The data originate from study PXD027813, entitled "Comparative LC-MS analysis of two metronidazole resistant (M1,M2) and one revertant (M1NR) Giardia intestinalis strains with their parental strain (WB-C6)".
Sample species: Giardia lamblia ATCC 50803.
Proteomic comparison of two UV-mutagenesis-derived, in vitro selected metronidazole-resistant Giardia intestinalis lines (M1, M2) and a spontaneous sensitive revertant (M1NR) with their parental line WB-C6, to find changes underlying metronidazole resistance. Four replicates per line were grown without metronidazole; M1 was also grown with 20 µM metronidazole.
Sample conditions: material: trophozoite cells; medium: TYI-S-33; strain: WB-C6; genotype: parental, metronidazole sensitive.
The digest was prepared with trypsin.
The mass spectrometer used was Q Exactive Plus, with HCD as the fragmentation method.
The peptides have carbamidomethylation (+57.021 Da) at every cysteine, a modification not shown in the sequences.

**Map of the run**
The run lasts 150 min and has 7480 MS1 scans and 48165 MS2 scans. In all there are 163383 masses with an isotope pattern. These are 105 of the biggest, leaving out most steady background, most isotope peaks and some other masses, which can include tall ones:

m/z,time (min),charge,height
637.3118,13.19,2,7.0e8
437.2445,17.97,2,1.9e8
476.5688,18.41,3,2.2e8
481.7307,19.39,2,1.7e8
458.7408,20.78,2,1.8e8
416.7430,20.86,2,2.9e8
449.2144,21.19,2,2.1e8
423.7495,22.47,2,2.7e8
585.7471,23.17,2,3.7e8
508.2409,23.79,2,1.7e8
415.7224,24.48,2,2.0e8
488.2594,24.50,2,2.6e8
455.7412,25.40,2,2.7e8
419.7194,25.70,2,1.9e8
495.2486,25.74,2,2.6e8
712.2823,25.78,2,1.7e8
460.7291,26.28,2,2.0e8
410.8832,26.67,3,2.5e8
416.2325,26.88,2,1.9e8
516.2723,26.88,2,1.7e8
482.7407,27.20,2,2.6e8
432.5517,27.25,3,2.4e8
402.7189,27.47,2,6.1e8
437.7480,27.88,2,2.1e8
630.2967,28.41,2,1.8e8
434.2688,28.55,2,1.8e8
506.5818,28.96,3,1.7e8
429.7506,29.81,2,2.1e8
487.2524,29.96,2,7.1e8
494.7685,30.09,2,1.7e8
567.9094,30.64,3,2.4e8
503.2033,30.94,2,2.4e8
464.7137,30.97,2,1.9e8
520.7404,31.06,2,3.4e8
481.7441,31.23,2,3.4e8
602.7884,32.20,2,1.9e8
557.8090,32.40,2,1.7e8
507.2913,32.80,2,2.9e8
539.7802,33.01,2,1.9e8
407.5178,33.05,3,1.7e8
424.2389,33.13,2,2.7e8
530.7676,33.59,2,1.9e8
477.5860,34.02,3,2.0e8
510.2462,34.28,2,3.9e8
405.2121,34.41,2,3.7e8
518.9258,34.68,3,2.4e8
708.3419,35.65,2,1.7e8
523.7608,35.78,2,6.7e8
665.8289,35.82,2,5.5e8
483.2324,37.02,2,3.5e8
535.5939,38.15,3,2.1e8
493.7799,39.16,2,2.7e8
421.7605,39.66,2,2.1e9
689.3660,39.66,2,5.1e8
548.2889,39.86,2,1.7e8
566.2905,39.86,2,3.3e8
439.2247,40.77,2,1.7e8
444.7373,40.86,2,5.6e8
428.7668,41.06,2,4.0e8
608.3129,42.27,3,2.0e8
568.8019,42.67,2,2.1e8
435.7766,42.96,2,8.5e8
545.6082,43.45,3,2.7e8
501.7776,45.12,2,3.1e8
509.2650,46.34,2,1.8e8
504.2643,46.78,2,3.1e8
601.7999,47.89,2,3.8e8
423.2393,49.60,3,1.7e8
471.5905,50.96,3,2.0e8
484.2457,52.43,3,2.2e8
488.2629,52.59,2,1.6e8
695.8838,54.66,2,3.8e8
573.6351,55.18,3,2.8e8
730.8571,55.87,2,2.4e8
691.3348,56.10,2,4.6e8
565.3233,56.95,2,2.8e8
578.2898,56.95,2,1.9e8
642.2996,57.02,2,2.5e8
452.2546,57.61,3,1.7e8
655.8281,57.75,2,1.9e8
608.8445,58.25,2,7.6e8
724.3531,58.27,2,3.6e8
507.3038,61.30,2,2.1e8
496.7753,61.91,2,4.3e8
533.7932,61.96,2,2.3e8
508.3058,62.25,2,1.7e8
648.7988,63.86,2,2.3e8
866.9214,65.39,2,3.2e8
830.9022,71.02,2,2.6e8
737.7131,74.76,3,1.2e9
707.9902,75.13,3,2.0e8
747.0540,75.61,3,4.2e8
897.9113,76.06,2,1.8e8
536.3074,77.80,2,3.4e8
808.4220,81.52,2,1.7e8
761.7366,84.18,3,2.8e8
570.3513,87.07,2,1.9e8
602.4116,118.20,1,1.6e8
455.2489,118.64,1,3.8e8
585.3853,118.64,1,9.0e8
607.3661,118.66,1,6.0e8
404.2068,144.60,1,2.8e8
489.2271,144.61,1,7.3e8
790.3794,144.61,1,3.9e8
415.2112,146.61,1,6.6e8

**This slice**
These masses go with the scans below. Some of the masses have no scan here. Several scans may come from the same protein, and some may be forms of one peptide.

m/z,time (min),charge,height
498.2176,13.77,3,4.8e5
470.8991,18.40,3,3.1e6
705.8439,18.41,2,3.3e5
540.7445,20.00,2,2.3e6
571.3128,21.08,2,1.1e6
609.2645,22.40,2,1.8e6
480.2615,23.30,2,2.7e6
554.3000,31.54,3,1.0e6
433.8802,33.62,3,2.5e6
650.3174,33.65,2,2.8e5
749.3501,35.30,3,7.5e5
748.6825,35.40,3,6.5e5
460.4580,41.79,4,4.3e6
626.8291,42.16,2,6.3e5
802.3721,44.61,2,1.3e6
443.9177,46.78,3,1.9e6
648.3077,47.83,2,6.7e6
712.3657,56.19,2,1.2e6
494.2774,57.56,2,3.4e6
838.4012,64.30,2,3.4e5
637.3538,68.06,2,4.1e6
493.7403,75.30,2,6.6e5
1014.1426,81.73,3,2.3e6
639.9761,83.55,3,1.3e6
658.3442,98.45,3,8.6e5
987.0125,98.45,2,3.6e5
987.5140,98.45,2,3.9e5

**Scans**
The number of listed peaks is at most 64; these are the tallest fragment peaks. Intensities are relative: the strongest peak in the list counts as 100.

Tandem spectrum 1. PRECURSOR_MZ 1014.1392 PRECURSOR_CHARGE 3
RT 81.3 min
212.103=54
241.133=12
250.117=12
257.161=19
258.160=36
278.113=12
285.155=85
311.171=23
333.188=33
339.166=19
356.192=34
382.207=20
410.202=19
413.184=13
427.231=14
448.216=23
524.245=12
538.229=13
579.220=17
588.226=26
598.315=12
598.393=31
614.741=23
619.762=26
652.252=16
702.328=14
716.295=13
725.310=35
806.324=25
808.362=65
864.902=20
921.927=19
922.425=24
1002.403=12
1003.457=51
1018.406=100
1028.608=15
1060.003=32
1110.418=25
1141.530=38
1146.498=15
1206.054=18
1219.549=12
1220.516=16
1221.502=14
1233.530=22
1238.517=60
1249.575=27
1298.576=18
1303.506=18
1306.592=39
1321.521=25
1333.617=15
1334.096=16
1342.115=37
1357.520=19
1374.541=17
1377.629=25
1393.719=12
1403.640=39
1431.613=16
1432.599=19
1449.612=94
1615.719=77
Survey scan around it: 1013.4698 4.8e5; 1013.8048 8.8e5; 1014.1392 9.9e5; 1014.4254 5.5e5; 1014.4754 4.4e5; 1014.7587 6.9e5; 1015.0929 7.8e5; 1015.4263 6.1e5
Matched peaks: 333.188 [y3 +TGR], 448.216 [y4 +D], 806.324 [y7 +END], 1018.406 [y9 +PD], 1146.498 [y10 +K], 1233.530 [y11 +S], 1403.640 [y13 +GL], 702.328 [y13^2+], 1615.719 [y15 +PD], 808.362 [y15^2+], 864.902 [y16^2+ +L], 921.927 [y17^2+ +N], 1003.457 [y18^2+ +Y], 1060.003 [y19^2+ +L], 1141.530 [y20^2+ +Y], 1206.054 [y21^2+ +E], 1249.575 [y22^2+ +S], 1306.592 [y23^2+ +N], 1342.115 [y24^2+ +A], 1377.629 [y25^2+ +A], 285.155 [b3 +GNL], 356.192 [b4 +A], 427.231 [b5 +A], 339.166 [b4-17], 410.202 [b5-17], 524.245 [b6-17], 257.161 [a3], 250.117 [YN-28 internal], 278.113 [YN internal], 922.425 [y17^2+ iso1]
Assignment: GNLAANSEYLYNLPDGLSKPDENDDTGR with an M+2 precursor - 99%
From: GTPase activating protein for Arf (GL50803_0017561, A8BU11)

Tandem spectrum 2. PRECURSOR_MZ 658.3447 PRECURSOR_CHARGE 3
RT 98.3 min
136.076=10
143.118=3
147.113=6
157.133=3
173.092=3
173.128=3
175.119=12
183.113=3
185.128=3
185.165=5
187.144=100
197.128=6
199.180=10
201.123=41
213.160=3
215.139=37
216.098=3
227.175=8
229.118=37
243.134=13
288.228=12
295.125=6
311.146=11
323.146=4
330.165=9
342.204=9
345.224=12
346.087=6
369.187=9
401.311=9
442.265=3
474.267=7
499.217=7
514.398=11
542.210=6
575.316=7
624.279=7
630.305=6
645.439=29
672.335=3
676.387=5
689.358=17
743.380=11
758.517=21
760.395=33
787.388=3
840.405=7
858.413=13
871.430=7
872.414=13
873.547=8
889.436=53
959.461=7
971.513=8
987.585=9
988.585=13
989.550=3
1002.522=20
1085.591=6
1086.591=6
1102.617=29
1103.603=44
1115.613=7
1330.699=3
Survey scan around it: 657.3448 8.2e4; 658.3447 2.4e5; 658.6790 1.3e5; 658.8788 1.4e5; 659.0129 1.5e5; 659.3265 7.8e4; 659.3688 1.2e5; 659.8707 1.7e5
Matched peaks: 175.119 [y1 +R], 345.224 [y3 +GI], 474.267 [y4 +E], 575.316 [y5 +T], 689.358 [y6 +N], 760.395 [y7 +A], 889.436 [y8 +E], 1002.522 [y9 +I], 1115.613 [y10 +L], 1330.699 [y13 +SGA], 229.118 [b2 +DL], 342.204 [b3 +I], 787.388 [b8], 858.413 [b9 +A], 971.513 [b10 +L], 672.335 [y6-17], 871.430 [y8-18], 872.414 [y8-17], 840.405 [b9-18], 201.123 [a2], 216.098 [SGA internal]
Assignment: DLIEATSGALIEANTEGIR - 99%
From: Kelch repeat-containing protein (GL50803_0015054, A8BQU3)

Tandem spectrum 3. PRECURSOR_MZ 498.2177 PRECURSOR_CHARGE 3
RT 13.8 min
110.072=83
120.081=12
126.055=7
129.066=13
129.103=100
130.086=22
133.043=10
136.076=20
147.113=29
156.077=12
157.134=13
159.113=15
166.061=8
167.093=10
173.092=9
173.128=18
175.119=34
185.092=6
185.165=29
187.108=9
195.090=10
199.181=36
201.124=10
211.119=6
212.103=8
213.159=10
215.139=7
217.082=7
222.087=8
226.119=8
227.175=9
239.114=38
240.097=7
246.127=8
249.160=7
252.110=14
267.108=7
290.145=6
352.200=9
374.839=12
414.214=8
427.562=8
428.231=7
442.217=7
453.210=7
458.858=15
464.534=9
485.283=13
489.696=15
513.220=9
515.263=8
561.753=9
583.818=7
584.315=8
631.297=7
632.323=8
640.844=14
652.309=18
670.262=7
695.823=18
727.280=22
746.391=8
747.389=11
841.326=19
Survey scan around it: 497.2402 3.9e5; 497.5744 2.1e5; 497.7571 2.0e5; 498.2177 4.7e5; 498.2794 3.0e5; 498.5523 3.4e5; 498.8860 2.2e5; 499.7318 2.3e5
Matched peaks: 175.119 [y1 +R], 290.145 [y2 +D], 453.210 [y3 +Y], 670.262 [y5 +GC], 727.280 [y6 +G], 841.326 [y7 +N], 489.696 [y8^2+ +H], 464.534 [y11^3+ +HIY], 239.114 [b2 +TH], 352.200 [b3 +I], 515.263 [b4 +Y], 211.119 [a2], 414.214 [HIY internal], 110.072 [imm(H)], 133.043 [imm(C(cam))], 136.076 [imm(Y)]
Assignment: THIYHNGGCYDR - 99%
From: High cysteine membrane protein (GL50803_00101832, A8BQH0)

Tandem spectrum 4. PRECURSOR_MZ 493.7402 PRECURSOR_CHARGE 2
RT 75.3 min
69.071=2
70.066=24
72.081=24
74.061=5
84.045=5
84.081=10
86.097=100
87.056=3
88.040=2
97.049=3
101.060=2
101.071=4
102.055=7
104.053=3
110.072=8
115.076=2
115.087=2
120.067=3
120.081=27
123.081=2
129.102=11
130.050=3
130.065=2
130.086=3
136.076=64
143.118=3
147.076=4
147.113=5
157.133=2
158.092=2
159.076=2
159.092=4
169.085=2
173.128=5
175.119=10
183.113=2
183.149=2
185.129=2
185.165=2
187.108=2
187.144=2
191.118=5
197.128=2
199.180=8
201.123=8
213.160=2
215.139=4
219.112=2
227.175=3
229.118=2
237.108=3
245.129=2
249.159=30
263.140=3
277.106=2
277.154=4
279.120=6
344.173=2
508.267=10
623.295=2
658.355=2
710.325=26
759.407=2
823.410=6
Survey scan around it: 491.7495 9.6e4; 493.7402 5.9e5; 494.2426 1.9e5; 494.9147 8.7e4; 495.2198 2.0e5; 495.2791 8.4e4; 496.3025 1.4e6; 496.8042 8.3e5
Matched peaks: 175.119 [y1 +R], 508.267 [y3 +FW], 623.295 [y4 +D], 710.325 [y5 +S], 823.410 [y6 +L], 277.154 [b2 +YL], 158.092 [y1-17], 344.173 [y2-17], 249.159 [a2], 173.128 [LS-28 internal], 183.113 [LS-18 internal], 201.123 [LS internal], 86.097 [imm(L/I)], 88.040 [imm(D)], 120.081 [imm(F)], 136.076 [imm(Y)], 159.092 [imm(W)]
Assignment: YLSDFWR - 99%
From: Kelch repeat-containing protein (GL50803_0015054, A8BQU3)

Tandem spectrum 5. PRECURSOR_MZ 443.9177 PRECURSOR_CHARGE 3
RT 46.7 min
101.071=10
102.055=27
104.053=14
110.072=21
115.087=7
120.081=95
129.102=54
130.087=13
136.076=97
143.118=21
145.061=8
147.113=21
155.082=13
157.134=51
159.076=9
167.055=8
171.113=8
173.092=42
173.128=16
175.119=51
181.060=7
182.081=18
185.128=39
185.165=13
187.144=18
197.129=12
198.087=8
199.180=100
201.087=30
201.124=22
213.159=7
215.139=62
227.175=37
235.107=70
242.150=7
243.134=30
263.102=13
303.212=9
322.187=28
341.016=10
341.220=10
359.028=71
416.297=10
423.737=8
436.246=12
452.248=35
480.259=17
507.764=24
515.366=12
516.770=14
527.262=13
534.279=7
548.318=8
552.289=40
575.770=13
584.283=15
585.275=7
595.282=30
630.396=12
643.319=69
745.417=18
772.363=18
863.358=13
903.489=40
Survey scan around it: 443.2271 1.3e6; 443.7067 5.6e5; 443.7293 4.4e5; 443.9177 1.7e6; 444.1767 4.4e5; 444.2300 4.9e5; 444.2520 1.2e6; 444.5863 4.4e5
Matched peaks: 175.119 [y1 +R], 303.212 [y2 +K], 416.297 [y3 +L], 515.366 [y4 +V], 630.396 [y5 +D], 745.417 [y6 +D], 423.737 [y7^2+ +T], 903.489 [y8 +G], 452.248 [y8^2+], 516.770 [y9^2+ +E], 552.289 [y10^2+ +A], 227.175 [b2 +LL], 507.764 [y9-18^2+], 199.180 [a2], 102.055 [imm(E)]
Assignment: LLAEGTDDVLKR - 99%
From: Kelch repeat-containing protein (GL50803_0015054, A8BQU3)

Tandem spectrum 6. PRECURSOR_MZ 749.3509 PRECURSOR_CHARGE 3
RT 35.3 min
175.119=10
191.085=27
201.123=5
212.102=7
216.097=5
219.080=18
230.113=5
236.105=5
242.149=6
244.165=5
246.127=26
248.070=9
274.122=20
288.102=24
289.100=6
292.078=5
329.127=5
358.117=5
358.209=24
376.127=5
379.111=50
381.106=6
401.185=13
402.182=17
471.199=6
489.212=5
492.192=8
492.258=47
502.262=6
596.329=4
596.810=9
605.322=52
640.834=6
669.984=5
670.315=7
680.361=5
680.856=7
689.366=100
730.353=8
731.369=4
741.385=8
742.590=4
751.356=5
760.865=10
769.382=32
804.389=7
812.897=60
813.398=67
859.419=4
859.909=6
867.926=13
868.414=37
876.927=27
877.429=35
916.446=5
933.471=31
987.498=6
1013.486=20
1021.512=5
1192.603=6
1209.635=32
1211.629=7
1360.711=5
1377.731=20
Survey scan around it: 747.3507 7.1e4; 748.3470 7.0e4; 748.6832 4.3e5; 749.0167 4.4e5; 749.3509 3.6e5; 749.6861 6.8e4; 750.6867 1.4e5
Matched peaks: 358.209 [y3 +PNK], 502.262 [y5 +GS], 741.385 [y8 +PAA], 1209.635 [y12], 605.322 [y12^2+], 640.834 [y13^2+ +A], 1377.731 [y14 +P], 689.366 [y14^2+], 769.382 [y15^2+ +C], 812.897 [y16^2+ +S], 876.927 [y17^2+ +Q], 933.471 [y18^2+ +L], 1013.486 [y19^2+ +C], 219.080 [b2 +SM], 379.111 [b3 +C], 492.192 [b4 +L], 1192.603 [y12-17], 596.810 [y12-17^2+], 680.361 [y14-18^2+], 680.856 [y14-17^2+], 760.865 [y15-17^2+], 804.389 [y16-17^2+], 867.926 [y17-18^2+], 868.414 [y17-17^2+], 191.085 [a2], 212.102 [PN internal], 216.097 [QS internal], 242.149 [LQ internal], 246.127 [CL-28 internal], 248.070 [SC internal], 274.122 [CL internal], 292.078 [MC internal], 329.127 [CPA internal], 358.117 [QSC-18 internal], 376.127 [QSC internal], 402.182 [CLQ internal], 489.212 [CLQS internal], 813.398 [y16^2+ iso1], 877.429 [y17^2+ iso1]
Assignment: SMCLQSCPAPSQRPAAGSPNK with an M+2 precursor - 99%
From: High cysteine membrane protein (GL50803_00101832, A8BQH0)

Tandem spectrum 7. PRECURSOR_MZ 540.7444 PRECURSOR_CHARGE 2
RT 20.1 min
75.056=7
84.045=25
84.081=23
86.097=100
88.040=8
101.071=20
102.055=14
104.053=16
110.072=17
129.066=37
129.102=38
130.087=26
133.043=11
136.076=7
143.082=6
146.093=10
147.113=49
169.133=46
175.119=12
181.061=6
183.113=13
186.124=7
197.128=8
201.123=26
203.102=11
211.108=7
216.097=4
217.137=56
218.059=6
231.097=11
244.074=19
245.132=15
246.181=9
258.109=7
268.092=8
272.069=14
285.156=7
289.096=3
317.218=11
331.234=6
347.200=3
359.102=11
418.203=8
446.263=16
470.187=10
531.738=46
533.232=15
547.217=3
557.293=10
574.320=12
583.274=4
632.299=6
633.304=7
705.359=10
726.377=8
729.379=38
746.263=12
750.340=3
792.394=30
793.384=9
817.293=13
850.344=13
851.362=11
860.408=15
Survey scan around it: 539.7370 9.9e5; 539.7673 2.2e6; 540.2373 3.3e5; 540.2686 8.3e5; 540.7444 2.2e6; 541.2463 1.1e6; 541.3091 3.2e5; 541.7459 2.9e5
Matched peaks: 147.113 [y1 +K], 246.181 [y2 +V], 317.218 [y3 +A], 446.263 [y4 +E], 574.320 [y5 +Q], 705.359 [y6 +M], 792.394 [y7 +S], 289.096 [b2 +QC], 129.102 [y1-18], 130.087 [y1-17], 557.293 [y5-17], 272.069 [b2-17], 359.102 [b3-17], 746.263 [b6-18], 817.293 [b7-18], 101.071 [a1], 531.738 [prec-18^2+], 84.045 [imm(E-18)], 84.081 [imm(K-17)], 102.055 [imm(E)], 104.053 [imm(M)], 133.043 [imm(C(cam))]
Assignment: QCSMQEAVK - 99%
From: Kelch repeat-containing protein (GL50803_0015054, A8BQU3)

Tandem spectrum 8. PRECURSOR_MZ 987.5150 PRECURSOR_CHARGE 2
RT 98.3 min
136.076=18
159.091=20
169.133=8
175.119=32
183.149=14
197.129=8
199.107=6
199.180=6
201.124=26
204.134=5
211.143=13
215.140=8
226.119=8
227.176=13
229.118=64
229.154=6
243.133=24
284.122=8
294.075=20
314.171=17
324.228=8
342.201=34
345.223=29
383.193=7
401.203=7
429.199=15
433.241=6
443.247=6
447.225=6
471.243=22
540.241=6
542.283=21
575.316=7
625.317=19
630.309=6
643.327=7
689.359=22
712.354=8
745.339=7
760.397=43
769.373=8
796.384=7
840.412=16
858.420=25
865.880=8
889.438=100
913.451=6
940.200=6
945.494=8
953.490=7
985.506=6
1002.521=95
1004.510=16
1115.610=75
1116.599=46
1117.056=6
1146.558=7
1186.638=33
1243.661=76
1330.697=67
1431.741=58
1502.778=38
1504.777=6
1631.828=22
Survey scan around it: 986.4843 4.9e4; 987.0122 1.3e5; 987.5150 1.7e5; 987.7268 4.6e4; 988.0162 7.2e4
Matched peaks: 175.119 [y1 +R], 345.223 [y3 +GI], 575.316 [y5 +TE], 689.359 [y6 +N], 760.397 [y7 +A], 889.438 [y8 +E], 1002.521 [y9 +I], 1115.610 [y10 +L], 1186.638 [y11 +A], 1243.661 [y12 +G], 1330.697 [y13 +S], 1431.741 [y14 +T], 1502.778 [y15 +A], 1631.828 [y16 +E], 229.118 [b2 +DL], 342.201 [b3 +I], 471.243 [b4 +E], 542.283 [b5 +A], 643.327 [b6 +T], 858.420 [b9 +SGA], 985.506 [y9-17], 625.317 [b6-18], 712.354 [b7-18], 769.373 [b8-18], 840.412 [b9-18], 953.490 [b10-18], 201.124 [a2], 443.247 [a4], 199.180 [LI-28 internal], 215.140 [IE-28 internal], 227.176 [LI internal], 243.133 [IE internal], 314.171 [IEA internal], 401.203 [TEGI internal]
Assignment: DLIEATSGALIEANTEGIR with an M+1 precursor - 99%
From: Kelch repeat-containing protein (GL50803_0015054, A8BQU3)

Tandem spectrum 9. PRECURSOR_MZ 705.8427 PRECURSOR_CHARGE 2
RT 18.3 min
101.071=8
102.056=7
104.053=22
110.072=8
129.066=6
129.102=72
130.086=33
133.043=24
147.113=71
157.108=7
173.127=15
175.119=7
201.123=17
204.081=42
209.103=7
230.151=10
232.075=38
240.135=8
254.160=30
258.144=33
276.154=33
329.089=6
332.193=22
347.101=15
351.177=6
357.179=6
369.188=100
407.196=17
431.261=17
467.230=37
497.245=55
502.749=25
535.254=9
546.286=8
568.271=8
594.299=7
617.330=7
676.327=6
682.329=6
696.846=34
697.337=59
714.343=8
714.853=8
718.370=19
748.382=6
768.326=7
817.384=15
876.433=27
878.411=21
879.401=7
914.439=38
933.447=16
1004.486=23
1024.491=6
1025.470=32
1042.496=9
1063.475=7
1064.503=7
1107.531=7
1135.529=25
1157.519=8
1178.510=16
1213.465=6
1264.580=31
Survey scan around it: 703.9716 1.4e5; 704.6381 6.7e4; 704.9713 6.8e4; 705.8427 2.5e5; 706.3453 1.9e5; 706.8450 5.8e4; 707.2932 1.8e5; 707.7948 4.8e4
Matched peaks: 147.113 [y1 +K], 276.154 [y2 +E], 407.196 [y3 +M], 535.254 [y5 +GA], 817.384 [y8 +PGQ], 914.439 [y9 +P], 1042.496 [y10 +Q], 1157.519 [y11 +D], 254.160 [b2 +RP], 369.188 [b3 +D], 497.245 [b4 +Q], 594.299 [b5 +P], 748.382 [b7 +PG], 876.433 [b8 +Q], 933.447 [b9 +G], 467.230 [b9^2+], 1004.486 [b10 +A], 502.749 [b10^2+], 1135.529 [b11 +M], 568.271 [b11^2+], 1264.580 [b12 +E], 129.102 [y1-18], 130.086 [y1-17], 258.144 [y2-18], 1024.491 [y10-18], 1025.470 [y10-17], 351.177 [b3-18], 1107.531 [a11], 696.846 [prec-18^2+], 697.337 [prec-17^2+], 129.066 [GA internal], 101.071 [imm(Q)], 102.056 [imm(E)], 104.053 [imm(M)]
Assignment: RPDQPPGQGAMEK - 99%
From: GTPase activating protein for Arf (GL50803_0017561, A8BU11)

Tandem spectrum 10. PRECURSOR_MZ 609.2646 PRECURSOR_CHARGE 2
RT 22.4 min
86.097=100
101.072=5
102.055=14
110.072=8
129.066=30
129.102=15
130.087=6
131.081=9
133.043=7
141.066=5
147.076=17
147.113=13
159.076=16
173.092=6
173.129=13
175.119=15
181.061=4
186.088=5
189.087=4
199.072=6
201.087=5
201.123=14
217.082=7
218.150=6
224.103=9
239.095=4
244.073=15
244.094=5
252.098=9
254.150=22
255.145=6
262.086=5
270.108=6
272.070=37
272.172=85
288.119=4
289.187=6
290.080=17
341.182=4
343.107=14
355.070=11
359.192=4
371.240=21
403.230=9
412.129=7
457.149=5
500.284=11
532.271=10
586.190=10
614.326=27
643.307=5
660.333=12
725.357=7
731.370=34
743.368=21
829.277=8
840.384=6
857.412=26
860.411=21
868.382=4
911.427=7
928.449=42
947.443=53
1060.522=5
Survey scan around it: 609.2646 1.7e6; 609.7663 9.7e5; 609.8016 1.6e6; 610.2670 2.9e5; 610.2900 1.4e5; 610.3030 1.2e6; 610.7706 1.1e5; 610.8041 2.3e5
Matched peaks: 175.119 [y1 +R], 272.172 [y2 +P], 371.240 [y3 +V], 500.284 [y4 +E], 614.326 [y5 +N], 743.368 [y6 +E], 857.412 [y7 +N], 928.449 [y8 +A], 290.080 [b2 +EC], 255.145 [y2-17], 725.357 [y6-18], 840.384 [y7-17], 911.427 [y8-17], 272.070 [b2-18], 343.107 [b3-18], 457.149 [b4-18], 586.190 [b5-18], 829.277 [b7-18], 102.055 [a1], 262.086 [a2], 186.088 [AN internal], 244.094 [NE internal], 133.043 [imm(C(cam))]
Assignment: ECANENEVPR - 99%
From: High cysteine membrane protein (GL50803_00101832, A8BQH0)
Probably co-isolated: ASLSEAQENAAK [z=2] - 147.113 [y1], 159.076 [b2], 218.150 [y2], 289.187 [y3], 359.192 [b4], 403.230 [y4], 532.271 [y5], 660.333 [y6], 731.370 [y7], 860.411 [y8], 947.443 [y9], 1060.522 [y10]

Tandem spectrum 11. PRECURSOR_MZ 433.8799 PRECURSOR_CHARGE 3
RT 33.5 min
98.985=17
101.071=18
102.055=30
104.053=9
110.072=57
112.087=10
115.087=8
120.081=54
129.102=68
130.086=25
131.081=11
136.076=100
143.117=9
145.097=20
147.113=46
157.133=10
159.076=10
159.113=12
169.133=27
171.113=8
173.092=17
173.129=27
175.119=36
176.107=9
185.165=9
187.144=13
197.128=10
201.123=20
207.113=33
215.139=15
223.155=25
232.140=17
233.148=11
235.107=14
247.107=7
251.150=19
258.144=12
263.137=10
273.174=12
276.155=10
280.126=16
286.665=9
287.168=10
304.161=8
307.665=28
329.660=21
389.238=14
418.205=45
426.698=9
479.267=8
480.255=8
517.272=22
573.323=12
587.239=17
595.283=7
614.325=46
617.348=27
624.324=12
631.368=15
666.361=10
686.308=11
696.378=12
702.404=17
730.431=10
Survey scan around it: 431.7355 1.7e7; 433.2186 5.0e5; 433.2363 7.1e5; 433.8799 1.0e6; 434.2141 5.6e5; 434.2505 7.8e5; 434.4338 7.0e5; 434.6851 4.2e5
Matched peaks: 175.119 [y1 +R], 232.140 [y2 +G], 418.205 [y4 +GE], 517.272 [y5 +V], 614.325 [y6 +P], 307.665 [y6^2+], 587.239 [b5], 686.308 [b6 +V], 102.055 [imm(E)], 110.072 [imm(H)], 112.087 [imm(R-17)], 120.081 [imm(F)]
Assignment: AFHCAVPVGEGR - 99%
From: Kelch repeat-containing protein (GL50803_0015054, A8BQU3)

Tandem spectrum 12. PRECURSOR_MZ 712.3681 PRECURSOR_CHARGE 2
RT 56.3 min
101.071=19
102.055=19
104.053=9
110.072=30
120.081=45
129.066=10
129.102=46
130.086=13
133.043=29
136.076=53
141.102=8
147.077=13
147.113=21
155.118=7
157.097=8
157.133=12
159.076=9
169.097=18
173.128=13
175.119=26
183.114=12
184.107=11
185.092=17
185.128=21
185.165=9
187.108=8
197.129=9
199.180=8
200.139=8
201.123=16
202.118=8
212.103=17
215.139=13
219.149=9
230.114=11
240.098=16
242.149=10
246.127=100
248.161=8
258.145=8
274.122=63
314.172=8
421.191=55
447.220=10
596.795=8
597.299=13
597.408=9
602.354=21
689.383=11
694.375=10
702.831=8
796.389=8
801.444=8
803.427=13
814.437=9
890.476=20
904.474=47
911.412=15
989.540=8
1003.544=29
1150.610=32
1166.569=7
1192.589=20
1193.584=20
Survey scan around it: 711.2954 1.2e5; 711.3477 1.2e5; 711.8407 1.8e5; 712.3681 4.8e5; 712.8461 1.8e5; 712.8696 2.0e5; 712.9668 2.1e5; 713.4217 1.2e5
Matched peaks: 147.113 [y1 +K], 248.161 [y2 +T], 602.354 [y6], 689.383 [y7 +S], 803.427 [y8 +N], 904.474 [y9 +T], 1003.544 [y10 +V], 1150.610 [y11 +F], 274.122 [b2 +CL], 421.191 [b3 +F], 129.102 [y1-18], 130.086 [y1-17], 133.043 [a1], 246.127 [a2], 141.102 [PA-28 internal], 157.097 [SP-28 internal], 159.076 [AS internal], 169.097 [PA internal], 173.128 [VT-28 internal], 183.114 [VT-18 internal], 185.092 [SP internal], 187.108 [SV internal], 201.123 [VT internal], 258.145 [ASV internal], 120.081 [imm(F)]
Assignment: CLFVTNSPASVTK - 99%
From: Kelch repeat-containing protein (GL50803_0015054, A8BQU3)

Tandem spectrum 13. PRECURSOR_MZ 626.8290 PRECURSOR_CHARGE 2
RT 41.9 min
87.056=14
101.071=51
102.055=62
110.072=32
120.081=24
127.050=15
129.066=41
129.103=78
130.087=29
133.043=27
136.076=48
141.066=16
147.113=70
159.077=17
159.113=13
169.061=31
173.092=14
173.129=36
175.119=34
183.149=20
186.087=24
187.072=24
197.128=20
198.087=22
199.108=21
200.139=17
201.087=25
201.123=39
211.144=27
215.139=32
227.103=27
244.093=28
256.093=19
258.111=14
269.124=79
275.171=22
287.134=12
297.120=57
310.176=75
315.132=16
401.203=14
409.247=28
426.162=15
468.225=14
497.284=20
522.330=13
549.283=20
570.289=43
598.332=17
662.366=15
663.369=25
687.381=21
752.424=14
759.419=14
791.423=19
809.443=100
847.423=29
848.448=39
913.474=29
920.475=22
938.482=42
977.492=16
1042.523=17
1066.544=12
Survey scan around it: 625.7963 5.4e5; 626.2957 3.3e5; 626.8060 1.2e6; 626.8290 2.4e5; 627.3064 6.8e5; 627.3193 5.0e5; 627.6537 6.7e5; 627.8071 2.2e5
Matched peaks: 175.119 [y1 +R], 497.284 [y4 +PQP], 598.332 [y5 +T], 913.474 [y8 +SDL], 1042.523 [y9 +E], 570.289 [y10^2+ +P], 211.144 [b2 +IP], 183.149 [a2], 101.071 [imm(Q)], 102.055 [imm(E)]
Assignment: IPESDLTPQPR - 85%
From: Kelch repeat-containing protein (GL50803_0015054, A8BQU3)

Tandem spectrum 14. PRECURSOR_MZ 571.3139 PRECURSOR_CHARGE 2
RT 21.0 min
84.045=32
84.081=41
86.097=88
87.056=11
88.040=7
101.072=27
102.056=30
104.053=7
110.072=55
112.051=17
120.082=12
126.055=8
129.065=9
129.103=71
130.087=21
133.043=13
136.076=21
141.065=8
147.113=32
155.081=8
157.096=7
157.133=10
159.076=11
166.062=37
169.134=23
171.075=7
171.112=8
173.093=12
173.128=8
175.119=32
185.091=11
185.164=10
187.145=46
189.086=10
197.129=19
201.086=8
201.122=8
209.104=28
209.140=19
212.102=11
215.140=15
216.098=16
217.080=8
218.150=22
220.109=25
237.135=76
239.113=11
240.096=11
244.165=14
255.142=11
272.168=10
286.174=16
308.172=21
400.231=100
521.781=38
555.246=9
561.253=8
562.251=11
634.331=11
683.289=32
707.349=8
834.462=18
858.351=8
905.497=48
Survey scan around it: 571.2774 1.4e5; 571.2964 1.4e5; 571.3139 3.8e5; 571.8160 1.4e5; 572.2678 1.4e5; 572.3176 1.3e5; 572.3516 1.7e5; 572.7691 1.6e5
Matched peaks: 147.113 [y1 +K], 218.150 [y2 +A], 834.462 [y8], 905.497 [y9 +A], 521.781 [y10^2+ +H], 237.135 [b2 +VH], 308.172 [b3 +A], 129.103 [y1-18], 130.087 [y1-17], 201.122 [y2-17], 209.140 [a2], 84.045 [imm(E-18)], 84.081 [imm(K-17)], 86.097 [imm(L/I)], 102.056 [imm(E)], 110.072 [imm(H)]
Assignment: VHATVSESIAK - 99%
From: Kelch repeat-containing protein (GL50803_0015054, A8BQU3)

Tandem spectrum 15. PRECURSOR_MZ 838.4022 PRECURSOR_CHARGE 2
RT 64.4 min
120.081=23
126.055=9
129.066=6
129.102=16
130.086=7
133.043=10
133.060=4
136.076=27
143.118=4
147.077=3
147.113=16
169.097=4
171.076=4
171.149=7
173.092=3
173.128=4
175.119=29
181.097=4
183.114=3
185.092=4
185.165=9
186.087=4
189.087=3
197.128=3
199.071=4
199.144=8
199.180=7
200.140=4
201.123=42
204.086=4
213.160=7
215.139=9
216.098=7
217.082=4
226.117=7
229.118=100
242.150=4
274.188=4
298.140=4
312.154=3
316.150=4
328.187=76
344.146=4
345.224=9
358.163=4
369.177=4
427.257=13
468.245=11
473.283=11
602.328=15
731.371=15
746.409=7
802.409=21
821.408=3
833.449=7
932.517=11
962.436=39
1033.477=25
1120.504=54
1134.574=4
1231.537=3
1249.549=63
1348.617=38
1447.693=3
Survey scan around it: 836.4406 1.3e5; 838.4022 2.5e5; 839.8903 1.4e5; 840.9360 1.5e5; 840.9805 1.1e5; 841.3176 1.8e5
Matched peaks: 175.119 [y1 +R], 274.188 [y2 +V], 345.224 [y3 +A], 473.283 [y4 +Q], 602.328 [y5 +E], 731.371 [y6 +E], 802.409 [y7 +A], 962.436 [y8 +C], 1033.477 [y9 +A], 1120.504 [y10 +S], 1249.549 [y11 +E], 1348.617 [y12 +V], 1447.693 [y13 +V], 229.118 [b2 +DL], 328.187 [b3 +V], 427.257 [b4 +V], 1231.537 [y11-18], 201.123 [a2], 171.149 [VV-28 internal], 185.165 [LV-28 internal], 189.087 [ES-28 internal], 199.071 [ES-18 internal], 199.144 [VV internal], 213.160 [LV internal], 217.082 [ES internal], 298.140 [VES-18 internal], 316.150 [VES internal], 133.043 [imm(C(cam))]
Assignment: DLVVESACAEEQAVR - 99%
From: Tubulin tyrosine ligase-like 3 (GL50803_008456, A8B1U6)

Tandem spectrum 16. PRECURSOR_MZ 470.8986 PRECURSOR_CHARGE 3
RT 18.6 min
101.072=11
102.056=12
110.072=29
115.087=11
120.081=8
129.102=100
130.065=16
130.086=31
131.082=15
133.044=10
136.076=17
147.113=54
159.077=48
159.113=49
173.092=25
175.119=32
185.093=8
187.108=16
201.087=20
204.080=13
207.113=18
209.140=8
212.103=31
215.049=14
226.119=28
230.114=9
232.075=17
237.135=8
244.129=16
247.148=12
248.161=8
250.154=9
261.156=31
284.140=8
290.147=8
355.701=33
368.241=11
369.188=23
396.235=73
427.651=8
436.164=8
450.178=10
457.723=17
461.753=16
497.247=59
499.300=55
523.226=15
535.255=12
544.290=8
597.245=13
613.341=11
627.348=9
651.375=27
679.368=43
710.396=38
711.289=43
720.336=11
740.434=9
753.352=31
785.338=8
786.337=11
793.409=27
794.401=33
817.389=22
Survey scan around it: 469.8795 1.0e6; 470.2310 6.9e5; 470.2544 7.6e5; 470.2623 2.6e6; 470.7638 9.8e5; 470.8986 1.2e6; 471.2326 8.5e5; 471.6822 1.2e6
The same neutral mass as scan 9, at another charge and at about the same time. The peaks in common include that scan's b3, b4, y1, y5 and y8.
Matched peaks: 147.113 [y1 +K], 535.255 [y5], 720.336 [y7 +GQ], 817.389 [y8 +P], 457.723 [y9^2+ +P], 369.188 [b3 +RPD], 497.247 [b4 +Q], 129.102 [y1-18], 130.086 [y1-17], 237.135 [b2-17], 101.072 [imm(Q)], 102.056 [imm(E)]
Assignment: RPDQPPGQGAMEK - 99%
From: GTPase activating protein for Arf (GL50803_0017561, A8BU11)

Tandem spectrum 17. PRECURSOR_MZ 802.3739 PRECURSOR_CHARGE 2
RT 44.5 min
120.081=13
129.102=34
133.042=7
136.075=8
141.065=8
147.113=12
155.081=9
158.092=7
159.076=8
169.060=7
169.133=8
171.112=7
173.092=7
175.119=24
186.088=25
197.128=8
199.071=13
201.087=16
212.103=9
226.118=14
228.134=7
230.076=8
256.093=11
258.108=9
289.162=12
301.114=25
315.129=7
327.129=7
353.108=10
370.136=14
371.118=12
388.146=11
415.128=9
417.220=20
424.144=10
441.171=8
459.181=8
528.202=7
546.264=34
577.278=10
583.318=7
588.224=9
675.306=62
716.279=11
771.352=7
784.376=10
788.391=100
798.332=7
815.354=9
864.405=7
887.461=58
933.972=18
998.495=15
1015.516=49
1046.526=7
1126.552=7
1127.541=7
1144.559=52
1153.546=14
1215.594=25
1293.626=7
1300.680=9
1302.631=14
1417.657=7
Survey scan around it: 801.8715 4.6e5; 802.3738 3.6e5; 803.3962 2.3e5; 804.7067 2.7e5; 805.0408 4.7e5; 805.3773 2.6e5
Matched peaks: 175.119 [y1 +R], 289.162 [y2 +N], 417.220 [y3 +Q], 546.264 [y4 +E], 675.306 [y5 +E], 788.391 [y6 +I], 887.461 [y7 +V], 1015.516 [y8 +Q], 1144.559 [y9 +E], 1215.594 [y10 +A], 1302.631 [y11 +S], 1417.657 [y12 +D], 186.088 [b2 +AN], 301.114 [b3 +D], 388.146 [b4 +S], 459.181 [b5 +A], 588.224 [b6 +E], 716.279 [b7 +Q], 815.354 [b8 +V], 998.495 [y8-17], 1126.552 [y9-18], 1127.541 [y9-17], 169.060 [b2-17], 370.136 [b4-18], 371.118 [b4-17], 441.171 [b5-18], 798.332 [b8-17], 158.092 [a2], 141.065 [SA-18 internal], 159.076 [SA internal], 173.092 [AE-28 internal], 201.087 [AE internal], 228.134 [QV internal], 230.076 [ND internal], 258.108 [EQ internal]
Assignment: ANDSAEQVIEEQNR with an M+1 precursor - 99%
From: Kelch repeat-containing protein (GL50803_0015054, A8BQU3)

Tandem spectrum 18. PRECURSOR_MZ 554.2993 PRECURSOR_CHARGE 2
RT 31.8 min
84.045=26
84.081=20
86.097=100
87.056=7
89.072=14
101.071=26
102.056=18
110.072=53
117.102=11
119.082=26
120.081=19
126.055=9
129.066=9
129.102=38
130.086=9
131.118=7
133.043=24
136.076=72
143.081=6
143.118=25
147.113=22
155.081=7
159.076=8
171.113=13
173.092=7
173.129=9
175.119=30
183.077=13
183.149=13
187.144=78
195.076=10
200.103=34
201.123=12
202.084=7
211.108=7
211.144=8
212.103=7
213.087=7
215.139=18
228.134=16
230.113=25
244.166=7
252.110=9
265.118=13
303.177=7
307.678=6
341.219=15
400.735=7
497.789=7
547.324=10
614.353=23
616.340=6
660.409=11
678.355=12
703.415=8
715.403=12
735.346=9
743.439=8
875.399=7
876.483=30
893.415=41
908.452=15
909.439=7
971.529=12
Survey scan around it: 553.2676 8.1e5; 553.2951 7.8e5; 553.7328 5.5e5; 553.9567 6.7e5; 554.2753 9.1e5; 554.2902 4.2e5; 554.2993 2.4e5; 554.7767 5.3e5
Matched peaks: 175.119 [y1 +R], 547.324 [y5], 660.409 [y6 +I], 876.483 [y8 +SE], 230.113 [b2 +TQ], 212.103 [b2-18], 213.087 [b2-17], 84.045 [imm(E-18)], 86.097 [imm(L/I)], 101.071 [imm(Q)], 102.056 [imm(E)]
Assignment: TQSEILTSAR with an M+2 precursor - 60%
From: Kelch repeat-containing protein (GL50803_0015054, A8BQU3), if the peptide is right

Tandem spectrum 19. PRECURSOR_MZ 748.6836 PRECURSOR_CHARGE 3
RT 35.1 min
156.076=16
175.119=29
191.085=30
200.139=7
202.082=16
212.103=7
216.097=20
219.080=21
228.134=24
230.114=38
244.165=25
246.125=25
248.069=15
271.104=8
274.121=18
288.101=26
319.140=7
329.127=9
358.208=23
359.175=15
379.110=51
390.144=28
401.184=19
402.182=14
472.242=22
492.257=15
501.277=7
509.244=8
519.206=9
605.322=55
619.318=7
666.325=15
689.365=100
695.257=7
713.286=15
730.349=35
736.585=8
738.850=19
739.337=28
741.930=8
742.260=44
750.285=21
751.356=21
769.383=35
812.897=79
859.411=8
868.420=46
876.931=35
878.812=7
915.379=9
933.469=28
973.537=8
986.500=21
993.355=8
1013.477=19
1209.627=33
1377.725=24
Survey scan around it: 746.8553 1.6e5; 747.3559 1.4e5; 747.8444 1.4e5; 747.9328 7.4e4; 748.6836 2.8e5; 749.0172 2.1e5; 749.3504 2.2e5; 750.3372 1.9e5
Matched peaks: 358.208 [y3 +PNK], 1209.627 [y12], 605.322 [y12^2+], 1377.725 [y14 +PA], 689.365 [y14^2+], 769.383 [y15^2+ +C], 812.897 [y16^2+ +S], 876.931 [y17^2+ +Q], 933.469 [y18^2+ +L], 1013.477 [y19^2+ +C], 219.080 [b2 +SM], 379.110 [b3 +C], 868.420 [y17-17^2+], 191.085 [a2], 212.103 [PN internal], 216.097 [QS internal], 246.125 [CL-28 internal], 248.069 [SC internal], 274.121 [CL internal], 329.127 [CPA internal], 402.182 [CLQ internal]
Assignment: SMCLQSCPAPSQRPAAGSPNK - 90%
From: High cysteine membrane protein (GL50803_00101832, A8BQH0)

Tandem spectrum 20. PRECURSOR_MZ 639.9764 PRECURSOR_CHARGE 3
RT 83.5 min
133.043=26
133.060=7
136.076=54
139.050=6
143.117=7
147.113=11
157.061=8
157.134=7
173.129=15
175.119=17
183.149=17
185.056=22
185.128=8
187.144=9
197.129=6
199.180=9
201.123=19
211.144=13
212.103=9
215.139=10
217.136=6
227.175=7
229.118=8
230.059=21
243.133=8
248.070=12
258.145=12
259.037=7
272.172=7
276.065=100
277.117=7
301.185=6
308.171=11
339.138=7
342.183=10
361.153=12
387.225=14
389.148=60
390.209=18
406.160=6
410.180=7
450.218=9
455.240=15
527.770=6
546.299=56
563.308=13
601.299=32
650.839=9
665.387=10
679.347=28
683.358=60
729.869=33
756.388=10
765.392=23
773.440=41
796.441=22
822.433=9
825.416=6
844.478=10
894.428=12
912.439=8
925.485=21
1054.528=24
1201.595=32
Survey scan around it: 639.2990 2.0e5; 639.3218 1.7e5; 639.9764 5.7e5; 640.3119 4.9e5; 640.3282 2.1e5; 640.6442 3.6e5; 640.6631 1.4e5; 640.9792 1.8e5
Matched peaks: 175.119 [y1 +R], 390.209 [y3 +SQ], 546.299 [y5 +GV], 683.358 [y6 +H], 342.183 [y6^2+], 796.441 [y7 +I], 925.485 [y8 +E], 1054.528 [y9 +E], 527.770 [y9^2+], 1201.595 [y10 +F], 601.299 [y10^2+], 650.839 [y11^2+ +V], 679.347 [y12^2+ +G], 729.869 [y13^2+ +T], 765.392 [y14^2+ +A], 276.065 [b2 +CD], 389.148 [b3 +L], 756.388 [y14-18^2+], 133.043 [a1], 248.070 [a2], 361.153 [a3], 157.134 [LA-28 internal], 185.128 [LA internal], 201.123 [DL-28 internal], 215.139 [EI-28 internal], 229.118 [DL internal], 243.133 [EI internal], 258.145 [TGV internal], 277.117 [FE internal], 308.171 [IHG internal], 406.160 [FEE internal]
Assignment: CDLATGVFEEIHGVSQR - 99%
From: Kelch repeat-containing protein (GL50803_0015054, A8BQU3)

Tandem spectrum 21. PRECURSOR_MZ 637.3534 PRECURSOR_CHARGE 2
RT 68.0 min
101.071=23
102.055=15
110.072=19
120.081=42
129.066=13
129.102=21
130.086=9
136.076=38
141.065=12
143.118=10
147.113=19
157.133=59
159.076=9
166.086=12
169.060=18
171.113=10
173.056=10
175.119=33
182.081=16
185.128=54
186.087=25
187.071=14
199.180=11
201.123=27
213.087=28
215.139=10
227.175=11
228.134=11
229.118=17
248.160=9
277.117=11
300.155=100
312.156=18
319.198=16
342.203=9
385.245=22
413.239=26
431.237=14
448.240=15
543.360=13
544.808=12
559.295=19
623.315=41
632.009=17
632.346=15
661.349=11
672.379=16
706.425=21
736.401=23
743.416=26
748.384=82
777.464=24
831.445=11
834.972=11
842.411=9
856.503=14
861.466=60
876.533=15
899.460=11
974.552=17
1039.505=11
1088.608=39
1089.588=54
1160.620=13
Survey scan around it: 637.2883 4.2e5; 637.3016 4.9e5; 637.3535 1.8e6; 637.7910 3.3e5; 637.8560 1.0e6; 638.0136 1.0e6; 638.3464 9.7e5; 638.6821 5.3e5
Matched peaks: 147.113 [y1 +K], 248.160 [y2 +T], 319.198 [y3 +A], 448.240 [y4 +E], 661.349 [y6 +NV], 748.384 [y7 +S], 861.466 [y8 +L], 431.237 [y8^2+], 974.552 [y9 +L], 1160.620 [y11 +AD], 185.128 [b2 +LA], 300.155 [b3 +D], 413.239 [b4 +L], 129.102 [y1-18], 130.086 [y1-17], 157.133 [a2], 385.245 [a4], 342.203 [DLL internal], 102.055 [imm(E)]
Assignment: LADLLSNVEATK - 99%
From: Kelch repeat-containing protein (GL50803_0015054, A8BQU3)

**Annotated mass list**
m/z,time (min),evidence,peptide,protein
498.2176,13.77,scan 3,THIYHNGGCYDR,High cysteine membrane protein (A8BQH0)
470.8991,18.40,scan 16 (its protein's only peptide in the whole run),RPDQPPGQGAMEK,GTPase activating protein for Arf (A8BU11) (rests on one peptide)
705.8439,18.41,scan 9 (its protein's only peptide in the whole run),RPDQPPGQGAMEK,GTPase activating protein for Arf (A8BU11) (rests on one peptide)
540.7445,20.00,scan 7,QCSMQEAVK,Kelch repeat-containing protein (A8BQU3)
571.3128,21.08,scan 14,VHATVSESIAK,Kelch repeat-containing protein (A8BQU3)
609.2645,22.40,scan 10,ECANENEVPR,High cysteine membrane protein (A8BQH0)
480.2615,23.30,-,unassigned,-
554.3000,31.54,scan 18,TQSEILTSAR with an M+2 precursor (uncertain),"Kelch repeat-containing protein (A8BQU3), if the peptide is right"
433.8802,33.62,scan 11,AFHCAVPVGEGR,Kelch repeat-containing protein (A8BQU3)
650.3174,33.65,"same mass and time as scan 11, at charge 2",AFHCAVPVGEGR,Kelch repeat-containing protein (A8BQU3)
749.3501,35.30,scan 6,SMCLQSCPAPSQRPAAGSPNK with an M+2 precursor,High cysteine membrane protein (A8BQH0)
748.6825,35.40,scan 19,SMCLQSCPAPSQRPAAGSPNK,High cysteine membrane protein (A8BQH0)
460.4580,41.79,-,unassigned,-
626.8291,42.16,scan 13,IPESDLTPQPR,Kelch repeat-containing protein (A8BQU3)
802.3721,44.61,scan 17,ANDSAEQVIEEQNR with an M+1 precursor,Kelch repeat-containing protein (A8BQU3)
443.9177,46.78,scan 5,LLAEGTDDVLKR,Kelch repeat-containing protein (A8BQU3)
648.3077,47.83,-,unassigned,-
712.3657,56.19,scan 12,CLFVTNSPASVTK,Kelch repeat-containing protein (A8BQU3)
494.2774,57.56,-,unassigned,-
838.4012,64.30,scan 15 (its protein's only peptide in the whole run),DLVVESACAEEQAVR,Tubulin tyrosine ligase-like 3 (A8B1U6) (rests on one peptide)
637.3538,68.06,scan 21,LADLLSNVEATK,Kelch repeat-containing protein (A8BQU3)
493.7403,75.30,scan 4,YLSDFWR,Kelch repeat-containing protein (A8BQU3)
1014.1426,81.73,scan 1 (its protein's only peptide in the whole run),GNLAANSEYLYNLPDGLSKPDENDDTGR with an M+2 precursor,GTPase activating protein for Arf (A8BU11) (rests on one peptide)
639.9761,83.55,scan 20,CDLATGVFEEIHGVSQR,Kelch repeat-containing protein (A8BQU3)
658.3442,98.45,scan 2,DLIEATSGALIEANTEGIR,Kelch repeat-containing protein (A8BQU3)
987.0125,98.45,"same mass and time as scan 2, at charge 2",DLIEATSGALIEANTEGIR,Kelch repeat-containing protein (A8BQU3)
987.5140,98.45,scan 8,DLIEATSGALIEANTEGIR with an M+1 precursor,Kelch repeat-containing protein (A8BQU3)

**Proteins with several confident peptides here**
- Scans 1, 9 and 16: 2 peptides of GTPase activating protein for Arf (GL50803_0017561, A8BU11). These scans cover residues 81-108 and 124-136 of its 314 residues.
- Scans 2, 4, 5, 7, 8, 11, 12, 13, 14, 17, 20 and 21: 11 peptides of Kelch repeat-containing protein (GL50803_0015054, A8BQU3). These scans cover residues 105-128, 237-248, 280-290, 676-684, 733-744, 785-795, 819-837, 853-866, 951-962 and 1432-1444 of its 1514 residues. Scan 18 may belong here too.
- Scans 3, 6, 10 and 19: 3 peptides of High cysteine membrane protein (GL50803_00101832, A8BQH0). These scans cover residues 231-242, 267-276 and 370-390 of its 536 residues.